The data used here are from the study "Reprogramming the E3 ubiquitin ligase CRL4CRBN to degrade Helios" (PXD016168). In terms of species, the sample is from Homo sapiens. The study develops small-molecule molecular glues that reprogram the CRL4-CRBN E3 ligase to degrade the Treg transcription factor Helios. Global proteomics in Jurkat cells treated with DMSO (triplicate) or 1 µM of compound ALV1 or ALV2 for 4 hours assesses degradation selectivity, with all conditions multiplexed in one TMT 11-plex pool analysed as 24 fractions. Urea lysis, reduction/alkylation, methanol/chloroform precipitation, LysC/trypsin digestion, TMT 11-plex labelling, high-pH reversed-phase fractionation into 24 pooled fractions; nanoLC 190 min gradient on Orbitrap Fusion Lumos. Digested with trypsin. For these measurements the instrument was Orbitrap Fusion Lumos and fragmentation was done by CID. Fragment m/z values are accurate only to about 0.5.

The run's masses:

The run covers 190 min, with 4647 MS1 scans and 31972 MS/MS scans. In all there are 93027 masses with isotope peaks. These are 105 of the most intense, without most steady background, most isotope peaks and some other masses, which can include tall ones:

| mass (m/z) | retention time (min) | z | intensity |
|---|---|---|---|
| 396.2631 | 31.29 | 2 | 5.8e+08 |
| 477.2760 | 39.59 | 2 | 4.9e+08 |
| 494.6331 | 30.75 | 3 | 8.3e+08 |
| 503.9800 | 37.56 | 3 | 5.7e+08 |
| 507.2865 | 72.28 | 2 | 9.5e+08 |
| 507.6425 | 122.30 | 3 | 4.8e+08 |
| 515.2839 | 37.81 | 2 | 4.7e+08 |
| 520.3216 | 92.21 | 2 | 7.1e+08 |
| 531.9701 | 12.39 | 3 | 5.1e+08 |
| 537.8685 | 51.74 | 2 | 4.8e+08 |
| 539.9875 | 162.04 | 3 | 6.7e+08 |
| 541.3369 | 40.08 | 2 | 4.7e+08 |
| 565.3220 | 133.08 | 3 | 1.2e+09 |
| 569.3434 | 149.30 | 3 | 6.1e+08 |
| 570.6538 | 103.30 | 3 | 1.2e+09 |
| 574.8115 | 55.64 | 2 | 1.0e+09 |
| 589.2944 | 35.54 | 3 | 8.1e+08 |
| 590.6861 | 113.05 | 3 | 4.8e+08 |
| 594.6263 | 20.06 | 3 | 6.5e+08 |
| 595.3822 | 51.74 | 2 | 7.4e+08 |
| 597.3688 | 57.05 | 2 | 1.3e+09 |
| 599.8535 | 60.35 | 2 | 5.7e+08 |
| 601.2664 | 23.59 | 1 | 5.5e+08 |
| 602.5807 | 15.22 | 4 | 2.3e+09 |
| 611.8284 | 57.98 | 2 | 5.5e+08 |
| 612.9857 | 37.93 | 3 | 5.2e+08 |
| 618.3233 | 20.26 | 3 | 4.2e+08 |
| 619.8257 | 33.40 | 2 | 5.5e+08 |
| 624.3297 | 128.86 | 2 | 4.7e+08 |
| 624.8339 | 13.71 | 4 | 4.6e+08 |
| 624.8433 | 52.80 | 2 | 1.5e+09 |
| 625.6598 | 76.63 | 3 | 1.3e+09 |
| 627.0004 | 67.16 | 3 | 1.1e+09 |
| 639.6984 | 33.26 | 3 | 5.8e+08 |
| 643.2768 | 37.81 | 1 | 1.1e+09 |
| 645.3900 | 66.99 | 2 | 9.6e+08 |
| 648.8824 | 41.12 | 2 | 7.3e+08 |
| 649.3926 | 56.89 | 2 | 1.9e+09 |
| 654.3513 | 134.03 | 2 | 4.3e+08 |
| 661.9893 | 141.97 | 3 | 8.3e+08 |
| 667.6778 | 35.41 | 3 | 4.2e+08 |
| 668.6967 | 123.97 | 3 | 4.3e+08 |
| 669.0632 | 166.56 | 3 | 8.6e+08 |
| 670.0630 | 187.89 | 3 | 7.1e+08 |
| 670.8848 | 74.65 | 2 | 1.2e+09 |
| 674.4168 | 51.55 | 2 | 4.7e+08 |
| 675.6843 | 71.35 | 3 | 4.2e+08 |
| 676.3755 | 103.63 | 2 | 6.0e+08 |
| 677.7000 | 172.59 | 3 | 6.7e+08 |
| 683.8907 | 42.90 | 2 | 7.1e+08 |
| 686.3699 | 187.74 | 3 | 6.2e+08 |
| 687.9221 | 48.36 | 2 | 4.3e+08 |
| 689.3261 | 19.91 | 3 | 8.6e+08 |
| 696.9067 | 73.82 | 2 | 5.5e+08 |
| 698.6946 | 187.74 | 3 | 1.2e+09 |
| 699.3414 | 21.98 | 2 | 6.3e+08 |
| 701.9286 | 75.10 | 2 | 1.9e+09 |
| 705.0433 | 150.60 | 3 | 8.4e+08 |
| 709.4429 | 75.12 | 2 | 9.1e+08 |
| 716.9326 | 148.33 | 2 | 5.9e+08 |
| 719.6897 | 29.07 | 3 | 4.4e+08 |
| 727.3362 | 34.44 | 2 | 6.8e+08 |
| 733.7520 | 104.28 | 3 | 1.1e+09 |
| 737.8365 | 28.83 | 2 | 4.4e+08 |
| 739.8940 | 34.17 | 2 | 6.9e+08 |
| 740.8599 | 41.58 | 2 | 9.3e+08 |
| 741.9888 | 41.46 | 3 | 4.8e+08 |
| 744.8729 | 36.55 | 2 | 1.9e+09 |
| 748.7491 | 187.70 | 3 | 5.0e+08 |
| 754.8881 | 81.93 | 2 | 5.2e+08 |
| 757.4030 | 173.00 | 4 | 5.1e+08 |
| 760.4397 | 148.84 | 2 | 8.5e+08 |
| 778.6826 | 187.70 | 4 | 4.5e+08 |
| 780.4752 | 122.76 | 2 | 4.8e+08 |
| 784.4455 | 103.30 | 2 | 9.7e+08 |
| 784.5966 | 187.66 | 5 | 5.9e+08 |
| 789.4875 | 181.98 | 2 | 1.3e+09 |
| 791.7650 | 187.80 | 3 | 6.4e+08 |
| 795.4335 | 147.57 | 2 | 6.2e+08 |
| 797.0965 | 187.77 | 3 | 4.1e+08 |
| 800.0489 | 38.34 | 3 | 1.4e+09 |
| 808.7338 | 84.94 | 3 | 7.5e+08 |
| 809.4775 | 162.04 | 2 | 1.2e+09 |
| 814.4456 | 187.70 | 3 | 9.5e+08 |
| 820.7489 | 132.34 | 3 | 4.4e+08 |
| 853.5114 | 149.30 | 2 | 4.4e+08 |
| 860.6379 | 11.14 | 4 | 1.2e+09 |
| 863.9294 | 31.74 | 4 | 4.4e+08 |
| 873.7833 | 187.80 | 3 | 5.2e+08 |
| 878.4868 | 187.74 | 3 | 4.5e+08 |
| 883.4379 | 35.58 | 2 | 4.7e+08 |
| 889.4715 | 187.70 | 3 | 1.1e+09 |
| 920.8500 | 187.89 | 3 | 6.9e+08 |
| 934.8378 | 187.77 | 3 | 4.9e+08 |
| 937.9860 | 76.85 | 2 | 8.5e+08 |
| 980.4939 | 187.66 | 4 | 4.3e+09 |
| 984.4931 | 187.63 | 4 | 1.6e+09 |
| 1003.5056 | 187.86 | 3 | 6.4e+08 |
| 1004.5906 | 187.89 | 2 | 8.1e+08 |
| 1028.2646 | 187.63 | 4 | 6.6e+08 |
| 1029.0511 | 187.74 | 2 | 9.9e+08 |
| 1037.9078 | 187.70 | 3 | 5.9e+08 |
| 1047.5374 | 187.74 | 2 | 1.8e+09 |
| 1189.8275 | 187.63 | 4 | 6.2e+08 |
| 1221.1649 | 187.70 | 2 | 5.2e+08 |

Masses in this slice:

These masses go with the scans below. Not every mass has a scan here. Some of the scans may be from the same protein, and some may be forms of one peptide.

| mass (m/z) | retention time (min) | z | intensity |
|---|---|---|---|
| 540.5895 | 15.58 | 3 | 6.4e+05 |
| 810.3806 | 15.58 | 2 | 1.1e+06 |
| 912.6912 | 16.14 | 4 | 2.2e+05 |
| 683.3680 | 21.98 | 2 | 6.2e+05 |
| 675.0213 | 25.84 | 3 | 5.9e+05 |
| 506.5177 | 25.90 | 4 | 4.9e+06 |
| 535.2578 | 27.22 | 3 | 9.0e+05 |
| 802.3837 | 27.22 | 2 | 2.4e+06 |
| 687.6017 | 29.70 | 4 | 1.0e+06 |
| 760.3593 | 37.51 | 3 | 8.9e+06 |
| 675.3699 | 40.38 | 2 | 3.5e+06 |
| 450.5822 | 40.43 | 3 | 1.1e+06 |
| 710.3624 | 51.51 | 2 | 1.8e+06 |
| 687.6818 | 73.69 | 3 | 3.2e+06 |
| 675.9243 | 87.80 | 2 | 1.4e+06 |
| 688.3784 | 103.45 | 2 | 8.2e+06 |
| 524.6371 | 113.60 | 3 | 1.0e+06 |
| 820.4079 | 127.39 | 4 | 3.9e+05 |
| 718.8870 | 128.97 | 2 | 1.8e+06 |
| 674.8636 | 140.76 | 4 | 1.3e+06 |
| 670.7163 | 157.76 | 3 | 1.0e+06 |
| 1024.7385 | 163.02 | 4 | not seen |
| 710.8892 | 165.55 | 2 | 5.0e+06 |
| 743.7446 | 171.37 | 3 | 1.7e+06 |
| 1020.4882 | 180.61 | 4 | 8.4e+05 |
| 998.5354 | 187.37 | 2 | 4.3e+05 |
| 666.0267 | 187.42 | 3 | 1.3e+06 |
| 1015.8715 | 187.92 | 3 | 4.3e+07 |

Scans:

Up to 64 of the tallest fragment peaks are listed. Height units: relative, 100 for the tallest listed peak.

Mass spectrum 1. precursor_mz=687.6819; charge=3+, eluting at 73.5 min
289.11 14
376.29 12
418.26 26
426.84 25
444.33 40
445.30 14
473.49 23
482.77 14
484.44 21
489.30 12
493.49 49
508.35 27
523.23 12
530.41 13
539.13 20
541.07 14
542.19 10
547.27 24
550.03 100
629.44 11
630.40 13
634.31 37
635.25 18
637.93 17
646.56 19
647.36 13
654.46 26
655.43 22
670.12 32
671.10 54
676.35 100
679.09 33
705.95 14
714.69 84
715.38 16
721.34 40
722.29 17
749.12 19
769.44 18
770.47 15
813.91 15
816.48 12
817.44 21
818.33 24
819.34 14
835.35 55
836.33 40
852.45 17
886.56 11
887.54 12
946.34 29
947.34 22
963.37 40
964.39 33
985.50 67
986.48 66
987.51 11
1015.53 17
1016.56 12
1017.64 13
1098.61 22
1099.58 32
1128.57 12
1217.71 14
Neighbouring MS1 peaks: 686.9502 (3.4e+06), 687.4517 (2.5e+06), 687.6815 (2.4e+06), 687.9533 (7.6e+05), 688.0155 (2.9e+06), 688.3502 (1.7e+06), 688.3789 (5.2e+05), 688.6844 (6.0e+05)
Peak identities: 289.11 -> y2+, 418.26 -> y3+, 444.33 -> b2+, 445.30 -> b2+ isotope, 493.49 -> b7++, 541.07 -> b8-H2O++, 547.27 -> y4+, 550.03 -> b8++, 634.31 -> y5+, 635.25 -> y5+ isotope, 637.93 -> y11-H2O++, 654.46 -> b4+, 671.10 -> b10++, 714.69 -> b11++, 721.34 -> y6+, 722.29 -> y6+ isotope, 749.12 -> b12-H2O++, 769.44 -> b5+, 818.33 -> y7-NH3+, 819.34 -> y7-NH3+ isotope, 835.35 -> y7+, 963.37 -> y8+, 985.50 -> b7+, 1098.61 -> b8+
Match: (tmt)-TLPIDTDIQNSSEENR (prob. 99%)

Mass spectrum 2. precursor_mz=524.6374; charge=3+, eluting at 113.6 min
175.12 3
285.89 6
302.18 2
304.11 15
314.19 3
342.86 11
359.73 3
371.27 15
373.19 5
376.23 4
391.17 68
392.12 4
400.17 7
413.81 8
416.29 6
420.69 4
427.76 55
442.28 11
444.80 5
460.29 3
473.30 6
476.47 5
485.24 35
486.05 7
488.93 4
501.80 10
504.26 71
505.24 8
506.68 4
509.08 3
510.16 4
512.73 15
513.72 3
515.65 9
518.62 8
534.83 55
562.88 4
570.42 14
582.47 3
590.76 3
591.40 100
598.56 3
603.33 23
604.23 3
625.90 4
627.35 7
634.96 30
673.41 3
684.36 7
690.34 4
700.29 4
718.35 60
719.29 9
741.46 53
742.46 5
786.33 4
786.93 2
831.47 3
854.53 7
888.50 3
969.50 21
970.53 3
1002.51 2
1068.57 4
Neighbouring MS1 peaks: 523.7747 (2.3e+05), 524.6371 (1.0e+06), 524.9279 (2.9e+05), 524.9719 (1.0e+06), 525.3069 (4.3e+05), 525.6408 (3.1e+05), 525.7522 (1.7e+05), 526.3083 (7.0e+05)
Peak identities: 175.12 -> y1+, 302.18 -> y5++, 304.11 -> y2+, 342.86 -> b5++, 359.73 -> y6++, 371.27 -> b6++, 373.19 -> y3-H2O+, 391.17 -> y3+, 392.12 -> y3+ isotope, 416.29 -> y7++, 427.76 -> b7++, 442.28 -> b2+, 444.80 -> y8++, 473.30 -> y9++, 485.24 -> b8++, 501.80 -> y10++, 504.26 -> y4+, 505.24 -> y4+ isotope, 534.83 -> b9++, 570.42 -> b3+, 591.40 -> b10++, 603.33 -> y5+, 604.23 -> y5+ isotope, 627.35 -> b4+, 634.96 -> b11++, 684.36 -> b5+, 700.29 -> y6-H2O+, 718.35 -> y6+, 719.29 -> y6+ isotope, 741.46 -> b6+, 742.46 -> b6+ isotope, 831.47 -> y7+, 854.53 -> b7+, 888.50 -> y8+, 969.50 -> b8+, 970.53 -> b8+ isotope, 1002.51 -> y10+, 1068.57 -> b9+
Match: (tmt)-LVQGGGLDVLSER (prob. 99%)

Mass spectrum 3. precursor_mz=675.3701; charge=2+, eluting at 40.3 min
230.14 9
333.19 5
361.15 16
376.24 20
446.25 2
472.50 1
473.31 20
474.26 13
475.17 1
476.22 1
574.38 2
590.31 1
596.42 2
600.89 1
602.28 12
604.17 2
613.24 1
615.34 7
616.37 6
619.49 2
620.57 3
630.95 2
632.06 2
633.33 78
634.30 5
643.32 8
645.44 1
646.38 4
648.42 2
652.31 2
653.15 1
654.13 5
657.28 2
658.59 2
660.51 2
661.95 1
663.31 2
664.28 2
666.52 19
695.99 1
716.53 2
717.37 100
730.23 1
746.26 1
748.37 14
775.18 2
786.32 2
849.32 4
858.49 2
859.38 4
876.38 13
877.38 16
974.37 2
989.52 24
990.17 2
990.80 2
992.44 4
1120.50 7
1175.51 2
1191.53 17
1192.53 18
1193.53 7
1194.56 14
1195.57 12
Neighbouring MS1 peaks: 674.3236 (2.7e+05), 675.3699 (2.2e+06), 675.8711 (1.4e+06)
Peak identities: 333.19 -> a1+, 361.15 -> b1+, 376.24 -> y1+, 446.25 -> a2+, 473.31 -> y2+, 474.26 -> b2+, 475.17 -> b2+ isotope, 574.38 -> a3+, 602.28 -> b3+, 615.34 -> y3-H2O+, 633.33 -> y3+, 634.30 -> y3+ isotope, 666.52 -> parent-H2O++, 717.37 -> b4+, 748.37 -> y4+, 849.32 -> a5+, 858.49 -> y5-H2O+, 876.38 -> y5+, 877.38 -> b5+, 989.52 -> y6+
Match: (tmt)-MLQDC(cam)PK(tmt) (prob. 99%)

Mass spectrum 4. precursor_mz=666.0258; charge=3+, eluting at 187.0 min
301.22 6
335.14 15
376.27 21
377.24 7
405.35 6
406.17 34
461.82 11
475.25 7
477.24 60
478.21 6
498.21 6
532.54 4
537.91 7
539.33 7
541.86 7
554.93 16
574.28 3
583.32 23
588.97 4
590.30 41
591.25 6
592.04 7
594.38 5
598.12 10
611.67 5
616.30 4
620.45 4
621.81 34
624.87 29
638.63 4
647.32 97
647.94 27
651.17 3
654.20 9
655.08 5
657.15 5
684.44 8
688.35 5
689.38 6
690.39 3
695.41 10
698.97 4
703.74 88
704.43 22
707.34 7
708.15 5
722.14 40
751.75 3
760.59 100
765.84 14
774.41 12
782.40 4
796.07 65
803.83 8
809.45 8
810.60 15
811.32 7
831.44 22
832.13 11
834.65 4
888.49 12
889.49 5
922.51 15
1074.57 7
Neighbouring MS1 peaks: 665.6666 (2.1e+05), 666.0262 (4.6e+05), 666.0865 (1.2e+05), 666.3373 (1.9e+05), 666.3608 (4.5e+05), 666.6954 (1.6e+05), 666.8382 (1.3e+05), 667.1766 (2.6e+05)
Peak identities: 301.22 -> b1+, 335.14 -> y2+, 406.17 -> y3+, 461.82 -> b7++, 477.24 -> y4+, 478.21 -> y4+ isotope, 537.91 -> y9++, 554.93 -> b8++, 583.32 -> b4+, 590.30 -> y5+, 591.25 -> y5+ isotope, 594.38 -> y10++, 647.32 -> b10++, 703.74 -> b11++, 707.34 -> y12++, 760.59 -> b12++, 774.41 -> y7+, 796.07 -> b13++, 809.45 -> b6+, 831.44 -> b14++, 888.49 -> y8+, 889.49 -> y8+ isotope, 922.51 -> b7+, 1074.57 -> y9+
Match: (tmt)-APGQPELWNALLAAC(cam)R (prob. 99%)

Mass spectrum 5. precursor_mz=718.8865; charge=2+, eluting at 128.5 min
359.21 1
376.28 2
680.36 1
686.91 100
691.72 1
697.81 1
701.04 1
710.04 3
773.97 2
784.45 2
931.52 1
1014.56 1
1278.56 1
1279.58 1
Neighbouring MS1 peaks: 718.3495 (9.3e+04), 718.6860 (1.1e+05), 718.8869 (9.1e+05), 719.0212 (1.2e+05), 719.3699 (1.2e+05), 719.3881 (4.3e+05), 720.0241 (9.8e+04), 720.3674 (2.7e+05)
Peak identities: 376.28 -> y1+, 710.04 -> parent-H2O++
Match: (tmt)-EM(ox)FGGFFK(tmt) (prob. 90%)

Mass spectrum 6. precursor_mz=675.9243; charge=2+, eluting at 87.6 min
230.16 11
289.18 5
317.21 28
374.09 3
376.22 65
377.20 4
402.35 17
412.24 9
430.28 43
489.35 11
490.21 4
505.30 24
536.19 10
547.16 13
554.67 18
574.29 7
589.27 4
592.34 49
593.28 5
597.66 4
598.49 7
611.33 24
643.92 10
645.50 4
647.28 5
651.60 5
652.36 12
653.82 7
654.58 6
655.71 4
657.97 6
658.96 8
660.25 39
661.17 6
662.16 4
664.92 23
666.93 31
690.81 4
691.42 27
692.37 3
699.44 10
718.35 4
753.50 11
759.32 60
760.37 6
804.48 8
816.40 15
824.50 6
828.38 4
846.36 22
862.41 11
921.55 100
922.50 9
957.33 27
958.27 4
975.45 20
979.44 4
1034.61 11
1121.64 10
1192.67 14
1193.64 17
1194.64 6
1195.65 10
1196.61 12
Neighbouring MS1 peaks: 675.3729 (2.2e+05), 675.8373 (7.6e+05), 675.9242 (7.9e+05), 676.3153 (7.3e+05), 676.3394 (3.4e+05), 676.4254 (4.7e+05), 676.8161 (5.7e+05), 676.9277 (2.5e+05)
Peak identities: 289.18 -> a1+, 317.21 -> b1+, 376.22 -> y1+, 402.35 -> a2+, 412.24 -> b2-H2O+, 430.28 -> b2+, 489.35 -> y2+, 490.21 -> y2+ isotope, 598.49 -> b4+, 652.36 -> y3+, 666.93 -> parent-H2O++, 699.44 -> b5+, 753.50 -> y4+, 824.50 -> y5+, 862.41 -> b6+, 921.55 -> y6+, 922.50 -> y6+ isotope, 975.45 -> b7+, 1034.61 -> y7+
Match: (tmt)-SLPATYIK(tmt) (prob. 99%)

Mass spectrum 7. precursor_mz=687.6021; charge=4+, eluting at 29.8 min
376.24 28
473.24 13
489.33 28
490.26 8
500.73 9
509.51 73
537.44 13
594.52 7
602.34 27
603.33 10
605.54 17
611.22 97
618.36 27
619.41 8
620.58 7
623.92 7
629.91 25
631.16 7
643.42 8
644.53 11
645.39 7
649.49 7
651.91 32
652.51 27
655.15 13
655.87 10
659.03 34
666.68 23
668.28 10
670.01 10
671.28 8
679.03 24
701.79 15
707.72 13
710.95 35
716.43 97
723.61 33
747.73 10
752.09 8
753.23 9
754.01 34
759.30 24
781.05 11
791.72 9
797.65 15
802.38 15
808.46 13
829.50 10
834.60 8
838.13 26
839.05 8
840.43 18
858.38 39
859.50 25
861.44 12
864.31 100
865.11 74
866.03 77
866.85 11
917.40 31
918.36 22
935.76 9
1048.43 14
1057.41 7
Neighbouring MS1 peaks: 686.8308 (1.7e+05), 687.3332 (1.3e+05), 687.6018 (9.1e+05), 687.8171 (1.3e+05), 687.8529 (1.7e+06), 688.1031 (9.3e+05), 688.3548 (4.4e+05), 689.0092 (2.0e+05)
Peak identities: 376.24 -> y1+, 473.24 -> b2+, 489.33 -> y2+, 490.26 -> y2+ isotope, 509.51 -> y6++, 537.44 -> b7++, 594.52 -> b8++, 602.34 -> b3+, 603.33 -> b3+ isotope, 611.22 -> y13+++, 618.36 -> y3+, 619.41 -> y3+ isotope, 651.91 -> y9++, 659.03 -> b9++, 671.28 -> b4-H2O+, 710.95 -> b16+++, 716.43 -> y10++, 723.61 -> b10++, 752.09 -> b11++, 754.01 -> b17+++, 781.05 -> y11++, 802.38 -> b5+, 808.46 -> b12++, 838.13 -> y12++, 861.44 -> y5+, 866.03 -> b13++, 917.40 -> b6+, 918.36 -> b6+ isotope
Match: (tmt)-NEESLDRNEEGLDRNEEIK(tmt) (prob. 99%)

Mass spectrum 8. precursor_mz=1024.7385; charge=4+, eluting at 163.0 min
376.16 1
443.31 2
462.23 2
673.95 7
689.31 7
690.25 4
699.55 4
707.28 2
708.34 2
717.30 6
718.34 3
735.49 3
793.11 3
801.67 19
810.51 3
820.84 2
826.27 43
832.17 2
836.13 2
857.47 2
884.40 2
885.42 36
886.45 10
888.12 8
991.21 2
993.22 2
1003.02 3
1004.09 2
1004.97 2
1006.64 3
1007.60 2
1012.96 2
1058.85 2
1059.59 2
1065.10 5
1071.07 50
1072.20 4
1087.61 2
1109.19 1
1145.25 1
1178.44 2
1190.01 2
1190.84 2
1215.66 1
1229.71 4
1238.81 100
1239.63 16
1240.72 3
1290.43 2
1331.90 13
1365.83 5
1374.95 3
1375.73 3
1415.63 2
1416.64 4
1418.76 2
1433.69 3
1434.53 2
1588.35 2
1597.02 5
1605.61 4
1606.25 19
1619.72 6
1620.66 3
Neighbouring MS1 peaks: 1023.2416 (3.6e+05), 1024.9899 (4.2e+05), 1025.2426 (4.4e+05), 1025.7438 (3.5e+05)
Peak identities: 689.31 -> b4+, 690.25 -> b4+ isotope, 717.30 -> y6+, 718.34 -> y6+ isotope, 801.67 -> b12-H2O++, 826.27 -> y23+++, 885.42 -> b6+, 886.45 -> b6+ isotope, 1059.59 -> y10+, 1071.07 -> y29+++, 1229.71 -> y23-H2O++, 1238.81 -> y23++, 1331.90 -> y24++, 1416.64 -> b11-NH3+, 1418.76 -> y26++, 1433.69 -> b11+, 1434.53 -> b11+ isotope, 1605.61 -> y29++, 1619.72 -> b12+, 1620.66 -> b12+ isotope
Match: (tmt)-EESNPVPYNSSWPPFQDLPLSSSM(ox)TPASSSSRPDR as its M+1 isotope (prob. 90%)

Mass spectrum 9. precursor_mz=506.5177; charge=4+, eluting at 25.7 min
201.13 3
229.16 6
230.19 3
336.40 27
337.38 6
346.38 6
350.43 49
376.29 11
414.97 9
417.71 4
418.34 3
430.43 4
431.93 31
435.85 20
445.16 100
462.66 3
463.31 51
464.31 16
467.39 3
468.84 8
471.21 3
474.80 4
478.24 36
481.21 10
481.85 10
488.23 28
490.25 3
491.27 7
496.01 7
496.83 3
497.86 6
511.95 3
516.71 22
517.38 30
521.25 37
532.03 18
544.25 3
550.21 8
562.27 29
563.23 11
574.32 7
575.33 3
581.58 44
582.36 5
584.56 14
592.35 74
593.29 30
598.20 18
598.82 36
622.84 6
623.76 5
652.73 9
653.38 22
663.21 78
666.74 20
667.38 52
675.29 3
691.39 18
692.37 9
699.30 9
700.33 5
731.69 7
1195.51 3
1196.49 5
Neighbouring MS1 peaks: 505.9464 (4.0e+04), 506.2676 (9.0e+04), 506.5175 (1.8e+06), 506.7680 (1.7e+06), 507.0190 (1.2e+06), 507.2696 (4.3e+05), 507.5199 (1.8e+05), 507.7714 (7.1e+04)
Peak identities: 346.38 -> y4++, 350.43 -> b4++, 376.29 -> y1+, 414.97 -> y5++, 431.93 -> b5++, 445.16 -> b9+++, 463.31 -> y2+, 464.31 -> y2+ isotope, 478.24 -> b10+++, 481.21 -> b6++, 488.23 -> y10+++, 491.27 -> b2+, 516.71 -> b7++, 521.25 -> b11+++, 532.03 -> y7++, 544.25 -> b3-H2O+, 562.27 -> b3+, 563.23 -> b3+ isotope, 574.32 -> y3-H2O+, 581.58 -> y8++, 592.35 -> y3+, 593.29 -> y3+ isotope, 598.20 -> b8++, 663.21 -> y9++, 666.74 -> b9++, 691.39 -> y4+, 692.37 -> y4+ isotope, 699.30 -> b4+, 700.33 -> b4+ isotope, 731.69 -> y10++, 1195.51 -> b8+
Match: (tmt)-C(cam)TAHYVAYHVESK(tmt) (prob. 99%)

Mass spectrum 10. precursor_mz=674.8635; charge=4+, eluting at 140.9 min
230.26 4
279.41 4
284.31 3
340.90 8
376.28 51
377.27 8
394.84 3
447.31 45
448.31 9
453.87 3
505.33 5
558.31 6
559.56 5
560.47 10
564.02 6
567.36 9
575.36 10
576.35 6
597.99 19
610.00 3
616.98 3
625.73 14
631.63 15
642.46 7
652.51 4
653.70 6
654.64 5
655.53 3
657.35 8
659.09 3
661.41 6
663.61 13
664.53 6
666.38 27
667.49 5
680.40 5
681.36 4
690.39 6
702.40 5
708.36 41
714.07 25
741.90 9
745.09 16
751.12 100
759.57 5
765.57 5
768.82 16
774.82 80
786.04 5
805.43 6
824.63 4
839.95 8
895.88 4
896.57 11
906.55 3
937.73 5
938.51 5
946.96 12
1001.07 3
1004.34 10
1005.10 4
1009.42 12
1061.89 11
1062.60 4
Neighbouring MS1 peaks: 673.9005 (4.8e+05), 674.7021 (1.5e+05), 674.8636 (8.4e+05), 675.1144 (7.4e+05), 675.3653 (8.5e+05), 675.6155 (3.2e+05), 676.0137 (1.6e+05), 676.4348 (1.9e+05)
Peak identities: 376.28 -> y1+, 377.27 -> y1+ isotope, 447.31 -> y2+, 448.31 -> y2+ isotope, 558.31 -> y3-NH3+, 567.36 -> b3+, 575.36 -> y3+, 597.99 -> b14+++, 631.63 -> b15+++, 680.40 -> b4+, 690.39 -> y4+, 708.36 -> b17+++, 759.57 -> b5-H2O+, 774.82 -> b12++ or b19+++, 786.04 -> y12++, 805.43 -> y5+, 906.55 -> y6+, 946.96 -> b15++, 1004.34 -> b16++, 1009.42 -> y16++, 1061.89 -> b17++
Match: (tmt)-SLHLPSFDAHLTELTDDQAK(tmt) (prob. 99%)

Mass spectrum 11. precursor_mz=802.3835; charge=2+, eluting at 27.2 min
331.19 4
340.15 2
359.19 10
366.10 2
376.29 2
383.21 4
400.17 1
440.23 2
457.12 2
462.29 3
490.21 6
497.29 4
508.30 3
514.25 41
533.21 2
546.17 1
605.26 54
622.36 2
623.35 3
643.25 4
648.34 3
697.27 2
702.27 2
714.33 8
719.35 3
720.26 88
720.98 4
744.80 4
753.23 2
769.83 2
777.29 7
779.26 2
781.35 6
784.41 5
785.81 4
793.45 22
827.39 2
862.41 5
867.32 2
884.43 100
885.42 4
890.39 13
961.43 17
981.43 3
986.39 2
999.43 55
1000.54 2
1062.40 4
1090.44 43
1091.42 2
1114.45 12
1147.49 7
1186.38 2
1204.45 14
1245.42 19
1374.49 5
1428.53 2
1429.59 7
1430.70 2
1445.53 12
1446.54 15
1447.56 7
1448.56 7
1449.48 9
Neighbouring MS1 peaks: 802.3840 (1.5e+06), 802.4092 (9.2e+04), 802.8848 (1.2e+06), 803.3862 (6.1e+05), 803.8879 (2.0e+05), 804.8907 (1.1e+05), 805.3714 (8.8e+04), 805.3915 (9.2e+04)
Peak identities: 331.19 -> a1+, 359.19 -> b1+, 383.21 -> y3-NH3+, 400.17 -> y3+, 440.23 -> y4-NH3+, 457.12 -> y4+, 462.29 -> a2+, 490.21 -> b2+, 497.29 -> y5-NH3+, 514.25 -> y5+, 605.26 -> b3+, 623.35 -> y12++, 643.25 -> y6+, 702.27 -> b4-H2O+, 714.33 -> y7+, 720.26 -> b4+, 777.29 -> b5+, 793.45 -> parent-H2O++, 827.39 -> y8+, 862.41 -> a6+, 884.43 -> y9+, 885.42 -> y9+ isotope, 890.39 -> b6+, 961.43 -> b7+, 981.43 -> y10-H2O+, 999.43 -> y10+, 1000.54 -> y10+ isotope, 1062.40 -> a8+, 1090.44 -> b8+, 1091.42 -> b8+ isotope, 1114.45 -> y11+, 1147.49 -> b9+, 1204.45 -> b10+, 1245.42 -> y12+, 1429.59 -> b12+, 1430.70 -> b12+ isotope
Match: (tmt)-EMDDGLAEGGPQR (prob. 99%)

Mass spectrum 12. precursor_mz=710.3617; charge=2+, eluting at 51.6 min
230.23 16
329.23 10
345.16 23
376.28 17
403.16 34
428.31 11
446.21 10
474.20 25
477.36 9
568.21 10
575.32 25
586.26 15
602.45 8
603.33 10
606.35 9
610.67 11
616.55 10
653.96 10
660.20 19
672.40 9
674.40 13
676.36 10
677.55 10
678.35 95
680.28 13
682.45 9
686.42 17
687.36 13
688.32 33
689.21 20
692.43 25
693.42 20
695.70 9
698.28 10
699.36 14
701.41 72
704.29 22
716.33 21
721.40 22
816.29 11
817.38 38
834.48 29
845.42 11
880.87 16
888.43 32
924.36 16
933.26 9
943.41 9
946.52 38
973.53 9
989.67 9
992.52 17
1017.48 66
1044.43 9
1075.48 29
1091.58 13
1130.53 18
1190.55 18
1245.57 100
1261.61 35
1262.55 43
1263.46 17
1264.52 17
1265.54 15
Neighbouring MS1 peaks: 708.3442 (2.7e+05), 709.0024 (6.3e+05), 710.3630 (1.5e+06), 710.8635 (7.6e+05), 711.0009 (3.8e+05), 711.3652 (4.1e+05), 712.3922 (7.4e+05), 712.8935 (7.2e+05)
Peak identities: 345.16 -> b1+, 403.16 -> y3+, 446.21 -> a2+, 474.20 -> b2+, 575.32 -> b3+, 586.26 -> y5-NH3+, 603.33 -> y5+, 676.36 -> a4+, 699.36 -> y6-NH3+, 701.41 -> parent-H2O++, 704.29 -> b4+, 716.33 -> y6+, 817.38 -> b5+, 845.42 -> y7+, 888.43 -> b6+, 946.52 -> y8+, 1017.48 -> b7+, 1075.48 -> y9+, 1130.53 -> b8+, 1245.57 -> b9+
Match: (tmt)-DETELAELDR (prob. 99%)

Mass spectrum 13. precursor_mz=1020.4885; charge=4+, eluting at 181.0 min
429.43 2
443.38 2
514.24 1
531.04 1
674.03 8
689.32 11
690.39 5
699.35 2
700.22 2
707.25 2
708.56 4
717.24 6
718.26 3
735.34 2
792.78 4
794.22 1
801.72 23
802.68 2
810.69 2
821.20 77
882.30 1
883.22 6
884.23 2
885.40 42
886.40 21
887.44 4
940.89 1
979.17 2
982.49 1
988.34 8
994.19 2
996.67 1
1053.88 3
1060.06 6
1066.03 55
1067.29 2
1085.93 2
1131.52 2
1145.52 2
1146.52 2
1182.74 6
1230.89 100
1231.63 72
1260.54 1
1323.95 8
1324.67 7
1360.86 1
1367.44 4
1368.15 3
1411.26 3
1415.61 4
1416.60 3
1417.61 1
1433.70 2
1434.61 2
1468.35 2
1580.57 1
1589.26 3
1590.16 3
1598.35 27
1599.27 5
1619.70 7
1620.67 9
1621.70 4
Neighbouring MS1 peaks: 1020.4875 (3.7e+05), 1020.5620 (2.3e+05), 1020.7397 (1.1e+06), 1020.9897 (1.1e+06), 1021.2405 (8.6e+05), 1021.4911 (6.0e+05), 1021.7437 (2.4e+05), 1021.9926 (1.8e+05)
Peak identities: 689.32 -> b4+, 690.39 -> b4+ isotope, 700.22 -> y6-NH3+, 717.24 -> y6+, 718.26 -> y6+ isotope, 821.20 -> y23+++, 885.40 -> b6+, 886.40 -> b6+ isotope, 1060.06 -> y20++, 1145.52 -> b8+, 1146.52 -> b8+ isotope, 1230.89 -> y23++, 1367.44 -> y25++, 1415.61 -> b11-H2O+, 1433.70 -> b11+, 1434.61 -> b11+ isotope, 1619.70 -> b12+, 1620.67 -> b12+ isotope
Match: (tmt)-EESNPVPYNSSWPPFQDLPLSSSMTPASSSSRPDR (prob. 90%)

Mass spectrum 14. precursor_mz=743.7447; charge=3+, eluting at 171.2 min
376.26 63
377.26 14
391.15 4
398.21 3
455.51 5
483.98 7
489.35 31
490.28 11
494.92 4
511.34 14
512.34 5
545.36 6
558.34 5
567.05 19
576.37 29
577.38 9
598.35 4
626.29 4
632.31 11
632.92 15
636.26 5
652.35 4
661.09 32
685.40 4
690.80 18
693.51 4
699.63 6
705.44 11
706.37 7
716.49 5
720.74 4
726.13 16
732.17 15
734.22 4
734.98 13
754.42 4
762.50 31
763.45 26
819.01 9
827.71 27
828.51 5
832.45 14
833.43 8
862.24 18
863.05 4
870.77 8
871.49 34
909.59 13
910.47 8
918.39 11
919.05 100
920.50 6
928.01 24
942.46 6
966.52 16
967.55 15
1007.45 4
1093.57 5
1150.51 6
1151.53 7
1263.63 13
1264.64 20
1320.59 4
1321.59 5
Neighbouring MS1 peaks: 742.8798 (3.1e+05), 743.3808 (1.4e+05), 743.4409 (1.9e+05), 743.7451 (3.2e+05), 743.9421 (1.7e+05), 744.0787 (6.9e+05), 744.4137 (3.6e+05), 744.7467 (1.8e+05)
Peak identities: 376.26 -> y1+, 377.26 -> y1+ isotope, 398.21 -> b2+, 489.35 -> y2+, 490.28 -> y2+ isotope, 511.34 -> b3+, 512.34 -> b3+ isotope, 558.34 -> y3-H2O+, 567.05 -> b10-H2O++, 576.37 -> y3+, 577.38 -> y3+ isotope, 598.35 -> b4+, 632.31 -> b11++, 661.09 -> b12++, 685.40 -> b5+, 699.63 -> y12++, 705.44 -> y4+, 706.37 -> y4+ isotope, 762.50 -> y5+, 827.71 -> b15++, 832.45 -> b6+, 833.43 -> b6+ isotope, 909.59 -> y6+, 910.47 -> y6+ isotope, 918.39 -> b17-H2O++, 966.52 -> y7+, 1093.57 -> b9+, 1150.51 -> b10+, 1263.63 -> b11+, 1320.59 -> b12+
Match: (tmt)-PAISSFSSSGIGFGESLK(tmt) (prob. 99%)

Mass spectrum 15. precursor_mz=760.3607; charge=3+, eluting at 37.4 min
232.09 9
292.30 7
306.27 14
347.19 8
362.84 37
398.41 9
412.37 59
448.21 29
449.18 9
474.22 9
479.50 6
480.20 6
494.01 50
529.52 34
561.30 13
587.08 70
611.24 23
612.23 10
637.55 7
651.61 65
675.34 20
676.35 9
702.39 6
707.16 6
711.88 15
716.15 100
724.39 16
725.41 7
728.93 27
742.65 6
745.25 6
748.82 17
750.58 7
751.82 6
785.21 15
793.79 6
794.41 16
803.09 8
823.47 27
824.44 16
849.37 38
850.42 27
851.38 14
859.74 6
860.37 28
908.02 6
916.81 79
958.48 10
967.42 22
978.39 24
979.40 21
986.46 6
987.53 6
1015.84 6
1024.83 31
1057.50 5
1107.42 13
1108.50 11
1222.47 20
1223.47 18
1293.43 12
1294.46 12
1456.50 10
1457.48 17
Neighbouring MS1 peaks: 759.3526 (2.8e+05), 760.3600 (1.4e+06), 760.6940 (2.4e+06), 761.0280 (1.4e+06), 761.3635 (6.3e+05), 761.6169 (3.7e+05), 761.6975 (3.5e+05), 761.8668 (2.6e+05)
Peak identities: 232.09 -> y2+, 306.27 -> b3++, 347.19 -> y3+, 362.84 -> b4++, 412.37 -> b5++, 448.21 -> y4+, 449.18 -> y4+ isotope, 474.22 -> b2+, 494.01 -> b6++, 529.52 -> b7++, 561.30 -> y5+, 587.08 -> b8++, 611.24 -> b3+, 612.23 -> b3+ isotope, 651.61 -> b9++, 675.34 -> y6+, 676.35 -> y6+ isotope, 716.15 -> b10++, 724.39 -> b4+, 725.41 -> b4+ isotope, 728.93 -> y13++, 745.25 -> y7-NH3+, 793.79 -> b12-H2O++, 803.09 -> b12++, 823.47 -> b5+, 824.44 -> b5+ isotope, 849.37 -> y8+, 860.37 -> b13++, 916.81 -> b14++, 967.42 -> b15++, 978.39 -> y9+, 986.46 -> b6+, 1024.83 -> b16++, 1057.50 -> b7+, 1107.42 -> y10+, 1108.50 -> y10+ isotope, 1222.47 -> y11+, 1223.47 -> y11+ isotope, 1293.43 -> y12+, 1294.46 -> y12+ isotope, 1456.50 -> y13+
Match: (tmt)-EDHLVYADEESSNITDGR (prob. 99%)

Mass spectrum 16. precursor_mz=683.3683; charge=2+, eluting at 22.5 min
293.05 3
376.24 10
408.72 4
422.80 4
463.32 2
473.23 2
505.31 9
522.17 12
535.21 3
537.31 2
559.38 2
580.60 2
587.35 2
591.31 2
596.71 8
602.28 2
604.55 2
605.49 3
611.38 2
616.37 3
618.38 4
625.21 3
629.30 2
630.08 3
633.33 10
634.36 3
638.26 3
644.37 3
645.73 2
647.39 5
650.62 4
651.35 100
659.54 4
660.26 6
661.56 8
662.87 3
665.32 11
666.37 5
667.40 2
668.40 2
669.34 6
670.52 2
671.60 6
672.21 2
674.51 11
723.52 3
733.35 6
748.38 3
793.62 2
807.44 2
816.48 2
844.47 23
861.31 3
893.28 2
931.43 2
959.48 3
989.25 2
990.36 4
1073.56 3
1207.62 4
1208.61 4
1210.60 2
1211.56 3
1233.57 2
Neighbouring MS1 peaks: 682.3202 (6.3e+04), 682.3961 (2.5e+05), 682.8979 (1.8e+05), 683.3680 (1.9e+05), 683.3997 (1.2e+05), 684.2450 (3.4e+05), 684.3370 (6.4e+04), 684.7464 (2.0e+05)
Against scan 3, the neutral mass is about 16.00 Da heavier. The peaks in common include scan 3's y1+, y3+ and y4+. Moved by the same mass: that scan's b3+ to 618.38, b4+ to 733.35, b5+ to 893.28.
Peak identities: 376.24 -> y1+, 616.37 -> y3-NH3+, 618.38 -> b3+, 633.33 -> y3+, 634.36 -> y3+ isotope, 674.51 -> parent-H2O++, 733.35 -> b4+, 748.38 -> y4+, 893.28 -> b5+, 990.36 -> b6+
Match: (tmt)-M(ox)LQDC(cam)PK(tmt) (prob. 90%)

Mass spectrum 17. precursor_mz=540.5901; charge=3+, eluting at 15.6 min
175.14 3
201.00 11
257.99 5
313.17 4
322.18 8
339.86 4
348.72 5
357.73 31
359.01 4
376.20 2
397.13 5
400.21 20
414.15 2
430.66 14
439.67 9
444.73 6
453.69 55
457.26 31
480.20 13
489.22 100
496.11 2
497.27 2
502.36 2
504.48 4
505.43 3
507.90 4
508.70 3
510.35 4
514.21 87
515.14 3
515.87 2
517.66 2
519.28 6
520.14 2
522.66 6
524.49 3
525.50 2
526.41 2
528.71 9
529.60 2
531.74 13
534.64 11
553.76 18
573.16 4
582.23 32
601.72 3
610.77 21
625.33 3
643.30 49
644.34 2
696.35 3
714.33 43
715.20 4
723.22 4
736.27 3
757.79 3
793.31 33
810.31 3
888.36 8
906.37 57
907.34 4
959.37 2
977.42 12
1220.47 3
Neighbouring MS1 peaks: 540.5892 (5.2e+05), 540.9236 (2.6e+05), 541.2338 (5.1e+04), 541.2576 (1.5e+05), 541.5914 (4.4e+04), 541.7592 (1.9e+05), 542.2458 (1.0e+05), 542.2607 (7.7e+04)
Relative to scan 11, this peptide measures about 16.00 Da heavier. The peaks in common include that scan's y3+, y4+, y5+, y6+ and y7+. Shifted by that mass: scan 11's b4+ to 736.27, b5+ to 793.31, b6+ to 906.37, b7+ to 977.42, b10+ to 1220.47.
Peak identities: 175.14 -> y1+, 201.00 -> y3++, 313.17 -> y6-H2O++, 322.18 -> y6++, 348.72 -> y7-H2O++, 357.73 -> y7++, 400.21 -> y3+, 444.73 -> b6-H2O++, 453.69 -> b6++, 457.26 -> y4+, 480.20 -> b7-H2O++, 489.22 -> b7++, 497.27 -> y5-NH3+, 514.21 -> y5+, 515.14 -> y5+ isotope, 534.64 -> parent-H2O+++, 553.76 -> b8++, 582.23 -> b9++, 601.72 -> b10-H2O++, 610.77 -> b10++, 625.33 -> y6-H2O+, 643.30 -> y6+, 644.34 -> y6+ isotope, 696.35 -> y7-H2O+, 714.33 -> y7+, 715.20 -> y7+ isotope, 723.22 -> b12++, 736.27 -> b4+, 793.31 -> b5+, 888.36 -> b6-H2O+, 906.37 -> b6+, 907.34 -> b6+ isotope, 959.37 -> b7-H2O+, 977.42 -> b7+, 1220.47 -> b10+
Match: (tmt)-EM(ox)DDGLAEGGPQR (prob. 99%)

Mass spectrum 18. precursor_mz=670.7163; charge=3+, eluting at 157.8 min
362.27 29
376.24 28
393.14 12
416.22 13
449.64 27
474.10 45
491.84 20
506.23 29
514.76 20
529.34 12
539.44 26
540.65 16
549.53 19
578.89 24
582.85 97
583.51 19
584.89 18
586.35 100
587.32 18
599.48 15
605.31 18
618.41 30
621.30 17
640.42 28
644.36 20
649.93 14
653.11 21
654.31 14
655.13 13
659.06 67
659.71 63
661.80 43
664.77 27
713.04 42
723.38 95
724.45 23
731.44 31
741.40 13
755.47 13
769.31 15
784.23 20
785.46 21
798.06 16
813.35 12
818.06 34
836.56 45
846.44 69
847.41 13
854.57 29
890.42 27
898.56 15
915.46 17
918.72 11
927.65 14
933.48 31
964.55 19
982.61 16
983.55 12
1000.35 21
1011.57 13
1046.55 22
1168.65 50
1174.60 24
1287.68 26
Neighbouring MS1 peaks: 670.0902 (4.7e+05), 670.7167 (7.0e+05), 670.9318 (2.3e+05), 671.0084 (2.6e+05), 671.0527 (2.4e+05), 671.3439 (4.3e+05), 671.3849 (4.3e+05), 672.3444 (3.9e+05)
Peak identities: 362.27 -> y6++, 416.22 -> y3+ or b1+, 514.76 -> b7-H2O++, 529.34 -> y4+, 539.44 -> y9++, 578.89 -> b8-H2O++, 582.85 -> y10++, 586.35 -> y5+, 587.32 -> y5+ isotope, 618.41 -> b3+, 640.42 -> y11++, 644.36 -> b9++, 664.77 -> parent-H2O+++, 713.04 -> b10++, 723.38 -> y6+, 724.45 -> y6+ isotope, 731.44 -> b4+, 741.40 -> b11++, 798.06 -> y14++ or b12++, 836.56 -> y7+, 846.44 -> b5+, 847.41 -> b5+ isotope, 915.46 -> b6-H2O+, 918.72 -> b14++, 933.48 -> b6+, 964.55 -> y8+, 1046.55 -> b7+, 1174.60 -> b8+, 1287.68 -> b9+
Match: (tmt)-WTTLN(deam)SLQLHGLQLR (prob. 99%)

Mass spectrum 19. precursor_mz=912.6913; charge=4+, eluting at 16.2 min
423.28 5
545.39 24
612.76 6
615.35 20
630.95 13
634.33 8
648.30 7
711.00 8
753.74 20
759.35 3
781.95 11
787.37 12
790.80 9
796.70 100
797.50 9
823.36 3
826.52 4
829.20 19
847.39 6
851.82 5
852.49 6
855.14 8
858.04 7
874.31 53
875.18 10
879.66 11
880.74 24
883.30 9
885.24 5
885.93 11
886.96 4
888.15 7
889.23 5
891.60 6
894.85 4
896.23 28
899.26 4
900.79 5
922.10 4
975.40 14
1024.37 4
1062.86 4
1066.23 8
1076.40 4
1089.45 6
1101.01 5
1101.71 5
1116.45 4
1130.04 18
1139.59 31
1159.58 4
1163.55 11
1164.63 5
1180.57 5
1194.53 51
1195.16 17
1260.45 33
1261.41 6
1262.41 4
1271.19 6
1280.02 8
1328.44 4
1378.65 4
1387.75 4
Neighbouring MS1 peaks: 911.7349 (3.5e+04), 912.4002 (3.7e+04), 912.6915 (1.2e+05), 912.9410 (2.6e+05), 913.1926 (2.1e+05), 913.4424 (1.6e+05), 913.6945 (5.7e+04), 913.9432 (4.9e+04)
Peak identities: 423.28 -> b3++, 545.39 -> b5++, 630.95 -> y12++, 648.30 -> y6+, 753.74 -> b14+++, 796.70 -> b15+++, 829.20 -> b16+++ or b8++, 874.31 -> y8+, 875.18 -> y8+ isotope, 975.40 -> y9+, 1066.23 -> b13++, 1076.40 -> y10+, 1089.45 -> b5+, 1130.04 -> b14++, 1139.59 -> b25+++, 1163.55 -> y11+, 1164.63 -> y11+ isotope, 1194.53 -> b15++, 1260.45 -> y12+, 1261.41 -> y12+ isotope, 1280.02 -> y22++, 1387.75 -> b19++
Match: (tmt)-K(tmt)EEEDNPK(tmt)GEGTEQEPSTTPEADDDGR (prob. 99%)

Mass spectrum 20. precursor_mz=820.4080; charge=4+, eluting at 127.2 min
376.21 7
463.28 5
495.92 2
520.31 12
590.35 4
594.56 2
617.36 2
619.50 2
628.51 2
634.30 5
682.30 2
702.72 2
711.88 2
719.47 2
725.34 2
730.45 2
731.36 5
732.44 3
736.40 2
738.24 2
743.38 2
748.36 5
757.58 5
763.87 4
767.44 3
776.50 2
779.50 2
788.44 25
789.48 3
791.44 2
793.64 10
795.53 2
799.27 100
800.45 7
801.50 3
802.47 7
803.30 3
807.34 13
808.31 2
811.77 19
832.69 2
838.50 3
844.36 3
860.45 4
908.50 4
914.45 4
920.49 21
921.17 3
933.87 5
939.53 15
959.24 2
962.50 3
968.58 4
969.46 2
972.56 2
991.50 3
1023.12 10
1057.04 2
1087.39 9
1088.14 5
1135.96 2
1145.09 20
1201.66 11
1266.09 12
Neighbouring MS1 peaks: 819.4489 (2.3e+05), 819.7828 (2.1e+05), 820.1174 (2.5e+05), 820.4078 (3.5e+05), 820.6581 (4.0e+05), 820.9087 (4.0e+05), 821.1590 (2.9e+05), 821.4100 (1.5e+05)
Peak identities: 376.21 -> y1+, 463.28 -> y2+, 520.31 -> y3+, 634.30 -> y4+, 730.45 -> y5-H2O+, 731.36 -> y5-NH3+, 732.44 -> y5-NH3+ isotope, 743.38 -> b5+, 748.36 -> y5+, 799.27 -> y13-H2O++ or y13-NH3++, 991.50 -> b7+, 1023.12 -> b18++, 1087.39 -> b19++, 1201.66 -> b21++, 1266.09 -> b22++
Match: (tmt)-LESPSFTGTGDTEIAHATEDLENNGSK(tmt) (prob. 99%)

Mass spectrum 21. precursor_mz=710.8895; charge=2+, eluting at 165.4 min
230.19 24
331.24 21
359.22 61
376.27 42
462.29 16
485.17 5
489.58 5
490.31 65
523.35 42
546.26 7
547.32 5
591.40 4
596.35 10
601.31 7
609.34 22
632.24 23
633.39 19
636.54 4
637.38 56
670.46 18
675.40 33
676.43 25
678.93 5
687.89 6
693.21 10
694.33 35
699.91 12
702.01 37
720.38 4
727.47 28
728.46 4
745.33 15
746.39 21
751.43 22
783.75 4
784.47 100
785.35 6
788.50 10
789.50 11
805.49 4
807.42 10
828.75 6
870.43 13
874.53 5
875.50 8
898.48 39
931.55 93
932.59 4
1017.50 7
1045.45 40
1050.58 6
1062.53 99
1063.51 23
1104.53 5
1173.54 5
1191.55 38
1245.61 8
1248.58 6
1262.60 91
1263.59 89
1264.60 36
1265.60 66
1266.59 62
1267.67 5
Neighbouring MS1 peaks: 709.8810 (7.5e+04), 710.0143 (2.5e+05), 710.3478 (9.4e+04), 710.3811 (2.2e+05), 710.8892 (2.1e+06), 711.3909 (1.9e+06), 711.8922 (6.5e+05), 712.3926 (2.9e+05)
Peak identities: 331.24 -> a1+, 359.22 -> b1+, 376.27 -> y1+, 462.29 -> a2+, 490.31 -> b2+, 523.35 -> y2+, 609.34 -> a3+, 637.38 -> b3+, 670.46 -> y3+, 694.33 -> b4+, 702.01 -> parent-H2O++, 727.47 -> y4+, 728.46 -> y4+ isotope, 751.43 -> b5+, 784.47 -> y5+, 785.35 -> y5+ isotope, 870.43 -> a6+, 898.48 -> b6+, 931.55 -> y6+, 932.59 -> y6+ isotope, 1017.50 -> a7+, 1045.45 -> b7+, 1062.53 -> y7+, 1063.51 -> y7+ isotope
Match: (tmt)-EMFGGFFK(tmt) (prob. 99%)

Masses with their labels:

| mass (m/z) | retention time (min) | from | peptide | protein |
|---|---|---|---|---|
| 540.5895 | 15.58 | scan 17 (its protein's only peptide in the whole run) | (tmt)-EM(ox)DDGLAEGGPQR | LIN37 (rests on one peptide) |
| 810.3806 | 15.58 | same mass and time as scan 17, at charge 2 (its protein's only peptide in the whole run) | (tmt)-EM(ox)DDGLAEGGPQR | LIN37 (rests on one peptide) |
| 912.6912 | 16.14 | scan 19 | (tmt)-K(tmt)EEEDNPK(tmt)GEGTEQEPSTTPEADDDGR | CPSF1 |
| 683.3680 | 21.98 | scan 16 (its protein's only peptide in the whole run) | (tmt)-M(ox)LQDC(cam)PK(tmt) | MAPKAPK2 (rests on one peptide) |
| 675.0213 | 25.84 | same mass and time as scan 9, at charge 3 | (tmt)-C(cam)TAHYVAYHVESK(tmt) | CPSF1 |
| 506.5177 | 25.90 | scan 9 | (tmt)-C(cam)TAHYVAYHVESK(tmt) | CPSF1 |
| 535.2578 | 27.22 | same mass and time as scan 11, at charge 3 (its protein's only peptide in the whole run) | (tmt)-EMDDGLAEGGPQR | LIN37 (rests on one peptide) |
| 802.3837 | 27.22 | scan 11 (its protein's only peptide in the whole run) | (tmt)-EMDDGLAEGGPQR | LIN37 (rests on one peptide) |
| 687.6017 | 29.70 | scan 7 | (tmt)-NEESLDRNEEGLDRNEEIK(tmt) | AKAP1 |
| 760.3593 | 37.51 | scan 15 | (tmt)-EDHLVYADEESSNITDGR | NUP153 |
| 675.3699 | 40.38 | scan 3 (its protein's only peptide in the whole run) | (tmt)-MLQDC(cam)PK(tmt) | MAPKAPK2 (rests on one peptide) |
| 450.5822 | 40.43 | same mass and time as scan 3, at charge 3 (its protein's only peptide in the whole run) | (tmt)-MLQDC(cam)PK(tmt) | MAPKAPK2 (rests on one peptide) |
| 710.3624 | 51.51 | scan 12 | (tmt)-DETELAELDR | NCOA1 |
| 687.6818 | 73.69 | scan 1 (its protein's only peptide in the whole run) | (tmt)-TLPIDTDIQNSSEENR | SPICE1 (rests on one peptide) |
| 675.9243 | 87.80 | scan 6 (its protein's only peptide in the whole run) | (tmt)-SLPATYIK(tmt) | RIMS3 (rests on one peptide) |
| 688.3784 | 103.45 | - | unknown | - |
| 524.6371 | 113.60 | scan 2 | (tmt)-LVQGGGLDVLSER | NCOA1 |
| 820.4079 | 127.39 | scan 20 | (tmt)-LESPSFTGTGDTEIAHATEDLENNGSK(tmt) | NSUN2 |
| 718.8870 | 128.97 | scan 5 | (tmt)-EM(ox)FGGFFK(tmt) | SNX5 |
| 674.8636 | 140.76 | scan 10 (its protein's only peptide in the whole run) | (tmt)-SLHLPSFDAHLTELTDDQAK(tmt) | AHCYL1 (rests on one peptide) |
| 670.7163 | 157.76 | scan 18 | (tmt)-WTTLN(deam)SLQLHGLQLR | NSUN2 |
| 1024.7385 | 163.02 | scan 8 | (tmt)-EESNPVPYNSSWPPFQDLPLSSSM(ox)TPASSSSRPDR as its M+1 isotope | IRF2 |
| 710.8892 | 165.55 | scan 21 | (tmt)-EMFGGFFK(tmt) | SNX5 |
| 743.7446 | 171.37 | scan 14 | (tmt)-PAISSFSSSGIGFGESLK(tmt) | NUP153 |
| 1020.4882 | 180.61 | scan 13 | (tmt)-EESNPVPYNSSWPPFQDLPLSSSMTPASSSSRPDR | IRF2 |
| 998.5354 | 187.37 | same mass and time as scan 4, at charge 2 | (tmt)-APGQPELWNALLAAC(cam)R | ANKZF1 |
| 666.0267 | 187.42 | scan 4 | (tmt)-APGQPELWNALLAAC(cam)R | ANKZF1 |
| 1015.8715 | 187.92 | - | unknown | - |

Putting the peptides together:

- Scans 2 and 12: 2 peptides of Nuclear receptor coactivator 1 (NCOA1, Q15788). These scans cover residues 944-953 and 960-972 of its 1441 residues.
- Scans 9 and 19: 2 peptides of Cleavage and polyadenylation specificity factor subunit 1 (CPSF1, Q10570). These scans cover residues 544-570 and 1020-1032 of its 1443 residues.
- Scans 14 and 15: 2 peptides of Nuclear pore complex protein Nup153 (NUP153, P49790). These scans cover residues 83-100 and 640-657 of its 1475 residues.
- Scans 18 and 20: 2 peptides of RNA cytosine C(5)-methyltransferase NSUN2 (NSUN2, Q08J23). These scans cover residues 287-301 and 471-497 of its 767 residues.